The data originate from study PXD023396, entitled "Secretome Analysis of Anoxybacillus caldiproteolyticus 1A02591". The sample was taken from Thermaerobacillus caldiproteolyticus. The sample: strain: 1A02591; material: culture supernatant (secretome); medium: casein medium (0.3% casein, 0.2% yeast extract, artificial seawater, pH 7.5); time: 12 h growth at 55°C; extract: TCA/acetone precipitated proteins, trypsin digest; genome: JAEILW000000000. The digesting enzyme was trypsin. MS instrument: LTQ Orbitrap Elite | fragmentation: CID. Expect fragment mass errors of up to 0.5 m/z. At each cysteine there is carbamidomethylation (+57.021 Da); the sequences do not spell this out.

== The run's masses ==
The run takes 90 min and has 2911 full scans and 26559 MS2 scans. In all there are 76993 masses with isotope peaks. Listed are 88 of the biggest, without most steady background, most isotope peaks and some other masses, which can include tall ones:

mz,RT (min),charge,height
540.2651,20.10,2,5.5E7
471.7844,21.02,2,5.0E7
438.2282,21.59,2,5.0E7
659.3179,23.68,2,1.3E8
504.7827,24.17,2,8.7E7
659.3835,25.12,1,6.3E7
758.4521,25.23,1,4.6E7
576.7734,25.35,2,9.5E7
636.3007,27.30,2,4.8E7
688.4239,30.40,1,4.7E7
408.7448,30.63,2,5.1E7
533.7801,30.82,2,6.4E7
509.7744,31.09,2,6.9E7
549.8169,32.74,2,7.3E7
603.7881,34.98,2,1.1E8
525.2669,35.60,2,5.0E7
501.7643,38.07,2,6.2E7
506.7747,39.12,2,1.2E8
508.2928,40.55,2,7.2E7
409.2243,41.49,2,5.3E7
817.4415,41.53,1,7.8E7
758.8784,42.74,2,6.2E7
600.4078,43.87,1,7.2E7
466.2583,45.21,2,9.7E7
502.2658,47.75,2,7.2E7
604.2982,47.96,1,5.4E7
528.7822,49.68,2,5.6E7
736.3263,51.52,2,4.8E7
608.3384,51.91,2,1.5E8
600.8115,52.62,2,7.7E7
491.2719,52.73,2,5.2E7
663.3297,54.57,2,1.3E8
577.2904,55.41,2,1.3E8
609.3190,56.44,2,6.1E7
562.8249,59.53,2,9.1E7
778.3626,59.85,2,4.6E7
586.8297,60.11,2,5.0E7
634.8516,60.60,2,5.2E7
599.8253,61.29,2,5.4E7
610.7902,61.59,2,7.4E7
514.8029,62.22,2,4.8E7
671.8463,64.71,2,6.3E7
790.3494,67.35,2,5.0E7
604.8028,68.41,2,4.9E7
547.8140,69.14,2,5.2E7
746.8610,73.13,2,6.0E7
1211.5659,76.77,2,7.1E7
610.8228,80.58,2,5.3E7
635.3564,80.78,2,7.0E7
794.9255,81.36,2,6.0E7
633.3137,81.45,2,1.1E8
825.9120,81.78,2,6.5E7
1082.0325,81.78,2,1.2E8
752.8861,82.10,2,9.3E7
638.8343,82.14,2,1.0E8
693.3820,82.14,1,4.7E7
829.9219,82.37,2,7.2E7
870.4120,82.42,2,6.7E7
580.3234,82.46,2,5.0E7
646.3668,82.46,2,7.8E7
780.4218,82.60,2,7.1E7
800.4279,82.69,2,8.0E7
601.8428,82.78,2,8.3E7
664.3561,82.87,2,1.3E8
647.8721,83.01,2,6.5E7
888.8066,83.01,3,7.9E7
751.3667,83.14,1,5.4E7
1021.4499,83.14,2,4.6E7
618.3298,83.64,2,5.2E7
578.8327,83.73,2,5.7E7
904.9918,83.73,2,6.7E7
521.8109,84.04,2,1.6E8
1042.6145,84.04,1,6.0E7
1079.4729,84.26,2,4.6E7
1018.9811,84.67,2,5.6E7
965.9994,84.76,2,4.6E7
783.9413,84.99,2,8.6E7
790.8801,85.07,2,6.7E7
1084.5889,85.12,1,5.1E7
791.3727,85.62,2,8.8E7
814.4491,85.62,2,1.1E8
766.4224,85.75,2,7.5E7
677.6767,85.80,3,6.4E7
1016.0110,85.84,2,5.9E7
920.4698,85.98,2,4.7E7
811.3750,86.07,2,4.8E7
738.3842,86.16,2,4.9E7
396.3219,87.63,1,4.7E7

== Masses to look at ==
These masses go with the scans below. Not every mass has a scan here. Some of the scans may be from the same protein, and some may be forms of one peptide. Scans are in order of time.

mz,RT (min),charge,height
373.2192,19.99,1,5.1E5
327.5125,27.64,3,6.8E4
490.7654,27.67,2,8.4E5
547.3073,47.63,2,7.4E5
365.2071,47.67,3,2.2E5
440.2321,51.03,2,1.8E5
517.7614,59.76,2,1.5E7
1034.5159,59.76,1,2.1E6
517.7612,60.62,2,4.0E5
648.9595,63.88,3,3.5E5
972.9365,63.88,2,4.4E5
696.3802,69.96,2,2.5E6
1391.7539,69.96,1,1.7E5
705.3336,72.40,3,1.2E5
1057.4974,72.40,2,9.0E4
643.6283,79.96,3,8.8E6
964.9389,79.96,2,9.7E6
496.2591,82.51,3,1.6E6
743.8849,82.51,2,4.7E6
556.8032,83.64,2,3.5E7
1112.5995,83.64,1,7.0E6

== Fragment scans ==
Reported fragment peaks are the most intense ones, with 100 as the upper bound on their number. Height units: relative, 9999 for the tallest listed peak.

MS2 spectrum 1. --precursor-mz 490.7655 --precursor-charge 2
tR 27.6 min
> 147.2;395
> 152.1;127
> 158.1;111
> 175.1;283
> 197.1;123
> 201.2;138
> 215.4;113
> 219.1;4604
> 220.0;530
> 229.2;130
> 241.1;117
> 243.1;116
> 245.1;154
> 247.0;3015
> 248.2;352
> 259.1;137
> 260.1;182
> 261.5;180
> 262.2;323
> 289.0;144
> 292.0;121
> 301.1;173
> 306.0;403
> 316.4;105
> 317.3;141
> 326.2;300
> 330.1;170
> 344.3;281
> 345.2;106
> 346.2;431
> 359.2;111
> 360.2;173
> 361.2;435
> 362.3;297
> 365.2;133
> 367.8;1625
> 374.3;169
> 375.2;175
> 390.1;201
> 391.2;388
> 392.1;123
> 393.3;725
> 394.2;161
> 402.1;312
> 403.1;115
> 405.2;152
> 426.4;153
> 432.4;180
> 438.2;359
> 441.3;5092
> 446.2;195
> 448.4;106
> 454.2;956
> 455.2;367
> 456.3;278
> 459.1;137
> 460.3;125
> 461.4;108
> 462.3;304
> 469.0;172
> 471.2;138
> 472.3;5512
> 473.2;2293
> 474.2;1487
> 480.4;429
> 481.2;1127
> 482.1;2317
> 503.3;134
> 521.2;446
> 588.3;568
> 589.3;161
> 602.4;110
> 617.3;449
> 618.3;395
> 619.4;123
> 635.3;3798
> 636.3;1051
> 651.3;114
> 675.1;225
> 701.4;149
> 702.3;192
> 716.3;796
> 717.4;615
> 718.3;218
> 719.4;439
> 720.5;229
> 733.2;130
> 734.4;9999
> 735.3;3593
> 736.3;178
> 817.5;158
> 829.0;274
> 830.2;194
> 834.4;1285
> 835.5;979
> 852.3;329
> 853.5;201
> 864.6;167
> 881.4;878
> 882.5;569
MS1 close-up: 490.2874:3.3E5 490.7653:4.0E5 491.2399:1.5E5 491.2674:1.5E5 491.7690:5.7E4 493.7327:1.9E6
Peak identities: 147.2 y1 +K; 262.2 y2 +D; 393.3 y3 +M; 521.2 y4 +K; 635.3 y5 +N; 734.4 y6 +V; 367.8 y6(2+); 881.4 y7 +F; 441.3 y7(2+); 247.0 b2 +VF; 346.2 b3 +V; 588.3 b5 +NK; 719.4 b6 +M; 834.4 b7 +D; 617.3 y5-H2O; 716.3 y6-H2O; 219.1 a2; 394.2 y3 13C; 589.3 b5 13C; 636.3 y5 13C; 720.5 b6 13C; 735.3 y6 13C; 882.5 y7 13C
Top hit: VFVNKMDK 0.99
From: Elongation factor G (fusA, A0A7V9ZAA2, Thermaerobacillus caldiproteolyticus)

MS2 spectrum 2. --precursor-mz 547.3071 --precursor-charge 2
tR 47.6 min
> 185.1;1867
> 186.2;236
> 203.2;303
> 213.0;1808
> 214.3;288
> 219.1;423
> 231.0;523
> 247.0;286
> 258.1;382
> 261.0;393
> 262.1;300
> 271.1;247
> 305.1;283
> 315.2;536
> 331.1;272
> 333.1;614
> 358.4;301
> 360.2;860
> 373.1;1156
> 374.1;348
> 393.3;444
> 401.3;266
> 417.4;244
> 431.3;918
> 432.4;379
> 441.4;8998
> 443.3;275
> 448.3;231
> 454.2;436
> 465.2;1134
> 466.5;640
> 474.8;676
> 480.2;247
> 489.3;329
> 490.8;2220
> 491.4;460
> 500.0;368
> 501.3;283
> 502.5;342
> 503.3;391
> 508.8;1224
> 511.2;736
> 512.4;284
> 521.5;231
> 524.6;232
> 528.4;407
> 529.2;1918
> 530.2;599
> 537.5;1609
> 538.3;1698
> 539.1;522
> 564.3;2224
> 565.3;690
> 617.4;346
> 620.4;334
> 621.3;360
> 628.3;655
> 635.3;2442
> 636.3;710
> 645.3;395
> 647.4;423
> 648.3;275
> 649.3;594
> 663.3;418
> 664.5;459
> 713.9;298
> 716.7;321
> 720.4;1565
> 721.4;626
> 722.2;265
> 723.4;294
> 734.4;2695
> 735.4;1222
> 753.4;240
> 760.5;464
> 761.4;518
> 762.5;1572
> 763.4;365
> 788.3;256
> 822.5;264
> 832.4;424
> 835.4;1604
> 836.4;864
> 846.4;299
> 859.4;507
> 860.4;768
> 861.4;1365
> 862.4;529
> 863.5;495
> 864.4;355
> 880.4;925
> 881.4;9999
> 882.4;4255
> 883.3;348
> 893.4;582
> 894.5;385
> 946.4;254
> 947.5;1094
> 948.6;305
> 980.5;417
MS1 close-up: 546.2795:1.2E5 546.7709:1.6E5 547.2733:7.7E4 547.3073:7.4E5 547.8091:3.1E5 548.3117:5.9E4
Compared with scan 1, this peptide measures about 113.08 Da heavier. Recurring here: that scan's y2, y5, y6, y7 and y7(2+). Shifted by that mass: scan 1's b2 to 360.2 (b3 here), b6 to 832.4 (b7 here), b7 to 947.5 (b8 here).
Peak identities: 262.1 y2 +DK; 635.3 y5 +NKM; 734.4 y6 +V; 881.4 y7 +F; 441.4 y7(2+); 980.5 y8 +V; 490.8 y8(2+); 213.0 b2 +IV; 360.2 b3 +F; 832.4 b7; 947.5 b8 +D; 503.3 y4-H2O; 185.1 a2; 431.3 a4; 538.3 precursor-H2O(2+); 636.3 y5 13C; 735.4 y6 13C; 882.4 y7 13C; 948.6 b8 13C
Top hit: IVFVNKMDK 0.98
From: Elongation factor G (fusA, A0A7V9ZAA2, Thermaerobacillus caldiproteolyticus)

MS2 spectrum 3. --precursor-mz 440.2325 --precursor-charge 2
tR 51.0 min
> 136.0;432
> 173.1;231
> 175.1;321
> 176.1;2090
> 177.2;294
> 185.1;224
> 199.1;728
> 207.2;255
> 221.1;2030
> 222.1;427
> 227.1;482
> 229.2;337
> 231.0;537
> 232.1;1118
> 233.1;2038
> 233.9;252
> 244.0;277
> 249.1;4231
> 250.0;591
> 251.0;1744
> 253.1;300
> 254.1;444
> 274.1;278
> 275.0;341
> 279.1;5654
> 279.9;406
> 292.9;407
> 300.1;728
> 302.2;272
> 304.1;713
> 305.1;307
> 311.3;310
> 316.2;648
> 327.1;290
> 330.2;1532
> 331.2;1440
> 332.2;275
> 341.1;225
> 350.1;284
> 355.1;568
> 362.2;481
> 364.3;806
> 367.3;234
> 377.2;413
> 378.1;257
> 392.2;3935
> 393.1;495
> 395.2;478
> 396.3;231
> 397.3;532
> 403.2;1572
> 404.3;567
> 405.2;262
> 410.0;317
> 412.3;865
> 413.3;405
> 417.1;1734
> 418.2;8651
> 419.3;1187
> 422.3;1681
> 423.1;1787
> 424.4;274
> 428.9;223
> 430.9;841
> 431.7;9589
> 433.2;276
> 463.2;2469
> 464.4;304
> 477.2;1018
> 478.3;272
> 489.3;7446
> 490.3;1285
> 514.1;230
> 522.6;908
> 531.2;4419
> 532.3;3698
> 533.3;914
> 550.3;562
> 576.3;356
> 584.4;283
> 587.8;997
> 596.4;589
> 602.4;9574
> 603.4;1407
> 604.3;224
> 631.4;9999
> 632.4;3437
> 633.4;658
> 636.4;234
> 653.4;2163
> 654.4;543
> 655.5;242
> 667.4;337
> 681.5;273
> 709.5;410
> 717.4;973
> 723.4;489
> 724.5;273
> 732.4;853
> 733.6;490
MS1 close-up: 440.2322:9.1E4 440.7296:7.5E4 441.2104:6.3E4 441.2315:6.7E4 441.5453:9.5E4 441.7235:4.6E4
Peak identities: 175.1 y1 +R; 304.1 y2 +E; 403.2 y3 +V; 532.3 y4 +E; 631.4 y5 +V; 732.4 y6 +T; 249.1 b2 +FT; 477.2 b4 +VE; 576.3 b5 +V; 231.0 b2-H2O; 330.2 b3-H2O; 221.1 a2; 404.3 y3 13C; 478.3 b4 13C; 533.3 y4 13C; 632.4 y5 13C; 733.6 y6 13C
Top hit: FTVEVER 0.99
From: Elongation factor G (fusA, A0A7V9ZAA2, Thermaerobacillus caldiproteolyticus)

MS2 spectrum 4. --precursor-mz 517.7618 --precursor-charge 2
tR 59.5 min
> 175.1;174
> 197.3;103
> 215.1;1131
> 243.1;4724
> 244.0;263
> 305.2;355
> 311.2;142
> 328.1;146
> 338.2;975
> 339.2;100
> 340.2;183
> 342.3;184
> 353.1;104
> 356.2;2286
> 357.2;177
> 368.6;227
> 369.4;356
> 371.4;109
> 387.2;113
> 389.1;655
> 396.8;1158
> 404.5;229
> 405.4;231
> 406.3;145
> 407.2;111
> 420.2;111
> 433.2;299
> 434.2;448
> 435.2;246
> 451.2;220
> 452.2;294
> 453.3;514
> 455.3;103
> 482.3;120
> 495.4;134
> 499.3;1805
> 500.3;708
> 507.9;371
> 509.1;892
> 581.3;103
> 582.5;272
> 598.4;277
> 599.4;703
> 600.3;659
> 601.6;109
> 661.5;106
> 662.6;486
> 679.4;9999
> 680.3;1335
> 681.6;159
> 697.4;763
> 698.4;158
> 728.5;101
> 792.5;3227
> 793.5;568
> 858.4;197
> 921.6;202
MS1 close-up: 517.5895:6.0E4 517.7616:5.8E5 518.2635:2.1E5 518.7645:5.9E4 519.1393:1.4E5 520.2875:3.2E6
Peak identities: 679.4 y5; 792.5 y6 +I; 396.8 y6(2+); 921.6 y7 +E; 243.1 b2 +IE; 356.2 b3 +I; 697.4 b6 +PED; 215.1 a2; 338.2 y2 or b3-H2O; 509.1 precursor-H2O(2+); 357.2 b3 13C; 680.3 y5 13C; 698.4 b6 13C; 793.5 y6 13C
Top hit: IEIPEDYR 0.99
From: Elongation factor G (fusA, A0A7V9ZAA2, Thermaerobacillus caldiproteolyticus)

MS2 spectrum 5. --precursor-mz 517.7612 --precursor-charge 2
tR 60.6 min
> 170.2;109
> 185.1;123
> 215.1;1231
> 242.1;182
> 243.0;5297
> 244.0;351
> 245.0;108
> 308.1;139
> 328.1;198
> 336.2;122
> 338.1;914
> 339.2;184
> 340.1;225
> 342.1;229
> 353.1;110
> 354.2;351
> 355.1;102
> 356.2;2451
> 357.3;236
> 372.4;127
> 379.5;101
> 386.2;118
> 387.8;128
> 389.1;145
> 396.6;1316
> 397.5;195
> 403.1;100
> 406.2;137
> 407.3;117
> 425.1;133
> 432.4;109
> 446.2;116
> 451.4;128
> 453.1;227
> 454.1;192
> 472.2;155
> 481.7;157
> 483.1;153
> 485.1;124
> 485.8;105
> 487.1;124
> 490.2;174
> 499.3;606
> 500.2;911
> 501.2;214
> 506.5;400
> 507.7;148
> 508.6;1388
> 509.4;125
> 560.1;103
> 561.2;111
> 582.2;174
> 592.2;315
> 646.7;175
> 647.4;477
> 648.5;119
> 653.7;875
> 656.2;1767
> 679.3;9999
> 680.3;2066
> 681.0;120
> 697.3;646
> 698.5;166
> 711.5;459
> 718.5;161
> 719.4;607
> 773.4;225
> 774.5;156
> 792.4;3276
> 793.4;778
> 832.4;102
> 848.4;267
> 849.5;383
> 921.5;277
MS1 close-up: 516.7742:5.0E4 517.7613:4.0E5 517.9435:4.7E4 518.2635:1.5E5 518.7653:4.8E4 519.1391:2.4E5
The same precursor as scan 4. The peaks in common include that scan's b2, b3, b6, y5, y6, y6(2+) and y7.
Peak identities: 338.1 y2 +YR; 679.3 y5 +PED; 340.1 y5(2+); 792.4 y6 +I; 396.6 y6(2+); 921.5 y7 +E; 243.0 b2 +IE; 356.2 b3 +I; 697.3 b6 +PED; 215.1 a2; 508.6 precursor-H2O(2+); 357.3 b3 13C; 680.3 y5 13C; 698.5 b6 13C; 793.4 y6 13C
Top hit: IEIPEDYR 0.99
From: Elongation factor G (fusA, A0A7V9ZAA2, Thermaerobacillus caldiproteolyticus)

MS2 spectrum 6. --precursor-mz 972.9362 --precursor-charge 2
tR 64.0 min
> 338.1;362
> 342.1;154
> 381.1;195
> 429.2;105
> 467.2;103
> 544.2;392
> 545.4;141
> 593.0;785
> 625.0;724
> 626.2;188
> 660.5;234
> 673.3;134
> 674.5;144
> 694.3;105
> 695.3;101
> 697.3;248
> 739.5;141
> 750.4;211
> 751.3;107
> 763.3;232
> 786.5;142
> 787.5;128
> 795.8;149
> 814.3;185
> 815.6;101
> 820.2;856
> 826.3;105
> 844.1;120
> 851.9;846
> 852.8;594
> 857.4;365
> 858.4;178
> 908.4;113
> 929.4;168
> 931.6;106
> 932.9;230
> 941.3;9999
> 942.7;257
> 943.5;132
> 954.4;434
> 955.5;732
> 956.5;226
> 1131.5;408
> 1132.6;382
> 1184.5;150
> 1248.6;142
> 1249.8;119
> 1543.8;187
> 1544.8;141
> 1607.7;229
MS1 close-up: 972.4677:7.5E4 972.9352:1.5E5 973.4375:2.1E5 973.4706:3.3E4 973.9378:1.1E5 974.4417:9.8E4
Peak identities: 467.2 y3 +EYR; 814.3 y6 +M(ox)AE; 625.0 y9(2+) +YRD; 851.9 y13(2+); 697.3 b6; 1131.5 b9 +YRD; 1607.7 b13
Top hit: IEIPEDYRDM(ox)AEEYR 0.90
From: Elongation factor G (fusA, A0A7V9ZAA2, Thermaerobacillus caldiproteolyticus)

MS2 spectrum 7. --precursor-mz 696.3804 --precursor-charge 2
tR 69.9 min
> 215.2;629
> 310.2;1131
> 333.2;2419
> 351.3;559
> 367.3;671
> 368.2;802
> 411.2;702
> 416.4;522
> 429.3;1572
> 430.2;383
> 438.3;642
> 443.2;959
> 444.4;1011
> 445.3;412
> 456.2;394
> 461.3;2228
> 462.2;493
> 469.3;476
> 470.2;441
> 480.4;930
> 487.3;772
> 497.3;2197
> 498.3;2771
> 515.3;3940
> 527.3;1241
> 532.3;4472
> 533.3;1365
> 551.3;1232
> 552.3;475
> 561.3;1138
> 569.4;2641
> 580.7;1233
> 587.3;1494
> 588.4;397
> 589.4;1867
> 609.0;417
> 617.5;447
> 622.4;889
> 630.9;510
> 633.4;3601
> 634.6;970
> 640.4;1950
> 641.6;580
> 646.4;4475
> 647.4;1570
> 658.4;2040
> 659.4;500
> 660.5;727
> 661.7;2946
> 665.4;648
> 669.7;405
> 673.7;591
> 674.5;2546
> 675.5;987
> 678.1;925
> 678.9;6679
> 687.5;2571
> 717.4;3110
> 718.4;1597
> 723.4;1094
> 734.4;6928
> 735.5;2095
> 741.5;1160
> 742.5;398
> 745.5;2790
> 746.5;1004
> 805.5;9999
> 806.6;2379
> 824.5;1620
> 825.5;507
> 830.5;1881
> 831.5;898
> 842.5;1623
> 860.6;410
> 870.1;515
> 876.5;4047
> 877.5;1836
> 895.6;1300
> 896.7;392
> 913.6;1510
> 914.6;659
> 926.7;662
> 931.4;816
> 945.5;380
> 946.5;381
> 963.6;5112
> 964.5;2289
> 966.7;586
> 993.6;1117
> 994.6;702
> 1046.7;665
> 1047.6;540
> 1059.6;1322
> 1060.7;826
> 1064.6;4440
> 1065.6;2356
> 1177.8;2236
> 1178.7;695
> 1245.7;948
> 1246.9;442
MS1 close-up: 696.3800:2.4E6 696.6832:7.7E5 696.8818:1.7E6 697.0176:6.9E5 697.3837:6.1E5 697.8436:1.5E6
Peak identities: 333.2 y2 +WK; 461.3 y3 +Q; 532.3 y4 +A; 633.4 y5 +T; 734.4 y6 +T; 805.5 y7 +A; 876.5 y8 +A; 963.6 y9 +S; 1064.6 y10 +T; 1177.8 y11 +I; 589.4 y11(2+); 215.2 b2 +IT; 429.3 b4 +IT; 587.3 b6 +SA; 658.4 b7 +A; 860.6 b9 +TT; 931.4 b10 +A; 1059.6 b11 +Q; 1245.7 b12 +W; 443.2 y3-H2O; 515.3 y4-NH3; 717.4 y6-NH3; 945.5 y9-H2O; 946.5 y9-NH3; 1046.7 y10-H2O; 310.2 b3-H2O; 411.2 b4-H2O; 498.3 b5-H2O; 569.4 b6-H2O; 640.4 b7-H2O; 741.5 b8-H2O; 842.5 b9-H2O; 913.6 b10-H2O; 687.5 precursor-H2O(2+); 430.2 b4 13C; 462.2 y3 13C; 533.3 y4 13C; 588.4 b6 13C; 634.6 y5 13C; 641.6 b7-H2O 13C; 659.4 b7 13C; 718.4 y6-NH3 13C; 735.5 y6 13C; 742.5 b8-H2O 13C; 806.6 y7 13C; 877.5 y8 13C; 914.6 b10-H2O 13C; 964.5 y9 13C; 1060.7 b11 13C; 1065.6 y10 13C; 1178.7 y11 13C
Top hit: ITITSAATTAQWK 0.99
From: Elongation factor G (fusA, A0A7V9ZAA2, Thermaerobacillus caldiproteolyticus)

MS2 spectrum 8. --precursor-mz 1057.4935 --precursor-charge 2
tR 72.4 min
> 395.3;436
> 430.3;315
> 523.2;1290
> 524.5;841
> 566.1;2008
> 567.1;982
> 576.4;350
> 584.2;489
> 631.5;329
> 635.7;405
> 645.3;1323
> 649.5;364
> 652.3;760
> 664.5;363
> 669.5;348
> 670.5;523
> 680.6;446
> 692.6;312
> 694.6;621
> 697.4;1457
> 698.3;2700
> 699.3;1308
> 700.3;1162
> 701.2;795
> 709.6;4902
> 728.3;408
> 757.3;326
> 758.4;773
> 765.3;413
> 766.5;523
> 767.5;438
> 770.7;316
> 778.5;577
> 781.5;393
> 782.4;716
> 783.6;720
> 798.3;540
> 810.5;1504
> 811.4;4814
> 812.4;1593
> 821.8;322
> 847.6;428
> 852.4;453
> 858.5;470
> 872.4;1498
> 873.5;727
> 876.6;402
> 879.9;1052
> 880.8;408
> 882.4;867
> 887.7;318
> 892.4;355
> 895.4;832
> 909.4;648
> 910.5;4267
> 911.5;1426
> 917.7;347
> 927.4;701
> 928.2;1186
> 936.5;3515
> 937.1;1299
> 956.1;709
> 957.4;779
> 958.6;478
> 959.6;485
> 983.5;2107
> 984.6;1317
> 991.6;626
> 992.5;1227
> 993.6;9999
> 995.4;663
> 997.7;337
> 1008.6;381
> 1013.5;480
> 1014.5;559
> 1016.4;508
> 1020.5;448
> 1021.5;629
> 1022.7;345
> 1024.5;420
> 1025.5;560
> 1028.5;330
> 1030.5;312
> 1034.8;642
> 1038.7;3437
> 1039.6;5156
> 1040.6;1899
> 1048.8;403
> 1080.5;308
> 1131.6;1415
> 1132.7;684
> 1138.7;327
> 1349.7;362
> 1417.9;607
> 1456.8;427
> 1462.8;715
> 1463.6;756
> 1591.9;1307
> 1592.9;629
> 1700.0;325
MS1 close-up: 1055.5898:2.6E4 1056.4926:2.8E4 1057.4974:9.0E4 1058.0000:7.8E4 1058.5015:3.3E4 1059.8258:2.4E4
Relative to scan 5, the neutral mass is about 1079.46 Da heavier. Shared peaks include that scan's b6. Moved by the same mass, divided by the ion's charge: scan 5's y5(2+) to 879.9 (y14(2+) here), y6(2+) to 936.5 (y15(2+) here).
Peak identities: 523.2 y4; 652.3 y5 +E; 781.5 y6 +E; 852.4 y7 +A; 983.5 y8 +M; 709.6 y11(2+) +YRD; 879.9 y14(2+) +PED; 936.5 y15(2+) +I; 697.4 b6; 1016.4 b8 +YR; 1131.6 b9 +D; 1462.8 b12 +MAE; 1591.9 b13 +E; 1080.5 y9-H2O; 984.6 y8 13C; 1132.7 b9 13C; 1463.6 b12 13C; 1592.9 b13 13C
Top hit: IEIPEDYRDMAEEYRGK 0.98
From: Elongation factor G (fusA, A0A7V9ZAA2, Thermaerobacillus caldiproteolyticus)

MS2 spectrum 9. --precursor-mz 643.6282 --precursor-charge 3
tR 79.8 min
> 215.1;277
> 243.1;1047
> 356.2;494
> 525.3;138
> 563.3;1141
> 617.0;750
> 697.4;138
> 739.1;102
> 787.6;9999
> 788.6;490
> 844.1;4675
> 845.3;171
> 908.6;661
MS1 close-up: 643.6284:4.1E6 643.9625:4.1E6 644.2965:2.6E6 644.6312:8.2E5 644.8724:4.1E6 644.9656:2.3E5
Relative to scan 6, the neutral mass is about 16.00 Da lighter. Shared peaks include scan 6's b6. Shifted by that mass, divided by the ion's charge: that scan's y9(2+) to 617.0, y13(2+) to 844.1.
Peak identities: 617.0 y9(2+); 787.6 y12(2+) +PED; 844.1 y13(2+) +I; 563.3 y13(3+); 908.6 y14(2+) +E; 243.1 b2 +IE; 356.2 b3 +I; 697.4 b6 +PED; 215.1 a2
Top hit: IEIPEDYRDMAEEYR 0.90
From: Elongation factor G (fusA, A0A7V9ZAA2, Thermaerobacillus caldiproteolyticus)

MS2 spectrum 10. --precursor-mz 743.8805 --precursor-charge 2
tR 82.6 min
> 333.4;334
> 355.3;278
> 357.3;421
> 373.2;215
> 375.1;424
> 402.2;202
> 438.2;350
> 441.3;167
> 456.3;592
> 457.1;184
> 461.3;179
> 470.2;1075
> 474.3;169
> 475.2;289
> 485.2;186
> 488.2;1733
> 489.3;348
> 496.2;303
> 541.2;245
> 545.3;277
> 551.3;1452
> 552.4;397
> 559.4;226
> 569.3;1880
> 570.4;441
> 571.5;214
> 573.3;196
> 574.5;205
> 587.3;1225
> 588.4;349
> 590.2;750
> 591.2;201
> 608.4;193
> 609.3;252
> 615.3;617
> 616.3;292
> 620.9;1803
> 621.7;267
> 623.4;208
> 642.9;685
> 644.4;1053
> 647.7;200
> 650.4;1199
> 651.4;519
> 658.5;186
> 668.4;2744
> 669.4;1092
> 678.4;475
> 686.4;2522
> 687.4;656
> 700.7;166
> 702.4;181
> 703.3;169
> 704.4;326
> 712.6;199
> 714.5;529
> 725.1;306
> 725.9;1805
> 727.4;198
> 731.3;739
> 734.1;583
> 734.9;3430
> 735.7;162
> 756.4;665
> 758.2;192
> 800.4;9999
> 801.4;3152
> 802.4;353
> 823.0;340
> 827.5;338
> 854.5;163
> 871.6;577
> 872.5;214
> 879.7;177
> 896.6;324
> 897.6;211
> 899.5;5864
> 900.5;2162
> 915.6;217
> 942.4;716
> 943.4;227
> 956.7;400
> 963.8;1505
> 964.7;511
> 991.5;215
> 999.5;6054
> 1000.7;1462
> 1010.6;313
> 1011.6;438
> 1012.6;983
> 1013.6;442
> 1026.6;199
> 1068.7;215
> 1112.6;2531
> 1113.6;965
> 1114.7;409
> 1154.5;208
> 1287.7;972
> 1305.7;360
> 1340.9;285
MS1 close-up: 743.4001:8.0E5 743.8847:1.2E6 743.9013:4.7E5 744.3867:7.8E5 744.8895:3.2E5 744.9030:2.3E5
Peak identities: 333.4 y3 +SVK; 609.3 y5 +LY; 756.4 y6 +F; 871.6 y7 +D; 942.4 y8 +A; 999.5 y9 +G; 1112.6 y10 +I; 620.9 y11(2+) +K; 375.1 b3 +MDK; 488.2 b4 +I; 545.3 b5 +G; 731.3 b7 +AD; 991.5 b9 +FL; 1154.5 b10 +Y; 1340.9 b12 +SV; 470.2 b4-H2O; 714.5 b7-NH3; 734.9 precursor-H2O(2+); 489.3 b4 13C; 872.5 y7 13C; 943.4 y8 13C; 1000.7 y9 13C; 1113.6 y10 13C
Top hit: MDKIGADFLYSVK 0.90
From: Elongation factor G (fusA, A0A7V9ZAA2, Thermaerobacillus caldiproteolyticus)

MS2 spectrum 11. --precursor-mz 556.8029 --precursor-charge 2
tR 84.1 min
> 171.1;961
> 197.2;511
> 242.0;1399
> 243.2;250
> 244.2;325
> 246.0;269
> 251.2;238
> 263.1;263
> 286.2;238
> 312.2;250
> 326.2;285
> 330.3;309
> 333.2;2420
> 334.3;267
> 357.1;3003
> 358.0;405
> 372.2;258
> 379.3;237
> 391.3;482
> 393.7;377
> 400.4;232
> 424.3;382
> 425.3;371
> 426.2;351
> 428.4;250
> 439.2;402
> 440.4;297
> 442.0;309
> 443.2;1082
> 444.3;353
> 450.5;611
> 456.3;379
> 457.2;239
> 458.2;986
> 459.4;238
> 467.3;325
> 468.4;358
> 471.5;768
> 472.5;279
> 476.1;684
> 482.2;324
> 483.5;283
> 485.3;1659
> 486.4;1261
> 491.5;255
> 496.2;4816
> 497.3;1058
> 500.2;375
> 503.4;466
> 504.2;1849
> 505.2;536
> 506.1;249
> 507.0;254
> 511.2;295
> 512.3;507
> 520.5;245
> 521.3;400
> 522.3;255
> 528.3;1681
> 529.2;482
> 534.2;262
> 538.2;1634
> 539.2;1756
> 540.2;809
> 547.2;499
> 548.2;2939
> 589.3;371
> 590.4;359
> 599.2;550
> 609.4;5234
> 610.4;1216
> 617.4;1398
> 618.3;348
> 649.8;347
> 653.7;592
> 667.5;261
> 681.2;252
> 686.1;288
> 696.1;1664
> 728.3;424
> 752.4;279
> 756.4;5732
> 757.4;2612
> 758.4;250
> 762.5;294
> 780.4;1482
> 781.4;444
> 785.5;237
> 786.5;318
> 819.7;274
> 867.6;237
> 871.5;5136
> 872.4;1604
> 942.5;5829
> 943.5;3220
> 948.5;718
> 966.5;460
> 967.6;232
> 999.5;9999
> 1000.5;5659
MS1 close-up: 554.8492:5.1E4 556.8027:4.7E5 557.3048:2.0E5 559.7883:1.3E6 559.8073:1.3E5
Compared with scan 10, this peptide measures about 374.16 Da lighter. Shared peaks include that scan's y3, y5, y6, y7, y8 and y9. Shifted by that mass: that scan's b5 to 171.1 (b2 here), b7 to 357.1 (b4 here), b9 to 617.4 (b6 here), b10 to 780.4 (b7 here), b12 to 966.5 (b9 here).
Peak identities: 333.2 y3 +SVK; 496.2 y4 +Y; 609.4 y5 +L; 756.4 y6 +F; 871.5 y7 +D; 942.5 y8 +A; 999.5 y9 +G; 171.1 b2 +IG; 242.0 b3 +A; 357.1 b4 +D; 504.2 b5 +F; 617.4 b6 +L; 780.4 b7 +Y; 966.5 b9 +SV; 948.5 b9-H2O; 358.0 b4 13C; 497.3 y4 13C; 505.2 b5 13C; 610.4 y5 13C; 618.3 b6 13C; 757.4 y6 13C; 781.4 b7 13C; 872.4 y7 13C; 943.5 y8 13C; 967.6 b9 13C; 1000.5 y9 13C
Top hit: IGADFLYSVK 0.99
From: Elongation factor G (fusA, A0A7V9ZAA2, Thermaerobacillus caldiproteolyticus)

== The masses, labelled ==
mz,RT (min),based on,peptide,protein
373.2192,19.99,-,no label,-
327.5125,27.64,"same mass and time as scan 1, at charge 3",VFVNKMDK,fusA
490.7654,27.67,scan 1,VFVNKMDK,fusA
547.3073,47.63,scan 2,IVFVNKMDK,fusA
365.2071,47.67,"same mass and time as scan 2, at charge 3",IVFVNKMDK,fusA
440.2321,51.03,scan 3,FTVEVER,fusA
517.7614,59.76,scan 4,IEIPEDYR,fusA
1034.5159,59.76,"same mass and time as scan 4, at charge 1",IEIPEDYR,fusA
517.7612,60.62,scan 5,IEIPEDYR,fusA
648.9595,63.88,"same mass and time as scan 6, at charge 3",IEIPEDYRDM(ox)AEEYR,fusA
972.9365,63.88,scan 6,IEIPEDYRDM(ox)AEEYR,fusA
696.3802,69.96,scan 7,ITITSAATTAQWK,fusA
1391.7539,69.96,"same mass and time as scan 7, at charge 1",ITITSAATTAQWK,fusA
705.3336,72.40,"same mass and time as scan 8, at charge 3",IEIPEDYRDMAEEYRGK,fusA
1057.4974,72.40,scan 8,IEIPEDYRDMAEEYRGK,fusA
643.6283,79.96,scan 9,IEIPEDYRDMAEEYR,fusA
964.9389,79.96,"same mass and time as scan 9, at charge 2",IEIPEDYRDMAEEYR,fusA
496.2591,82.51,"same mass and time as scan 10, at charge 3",MDKIGADFLYSVK,fusA
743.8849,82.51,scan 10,MDKIGADFLYSVK,fusA
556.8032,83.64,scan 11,IGADFLYSVK,fusA
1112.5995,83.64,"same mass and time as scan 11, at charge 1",IGADFLYSVK,fusA

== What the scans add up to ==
- Scans 1, 2, 3, 4, 5, 6, 7, 8, 9, 10 and 11: 9 peptides of Elongation factor G (fusA, A0A7V9ZAA2, Thermaerobacillus caldiproteolyticus). These scans cover residues 61-73, 88-94, 131-149 and 197-213 of its 692 residues.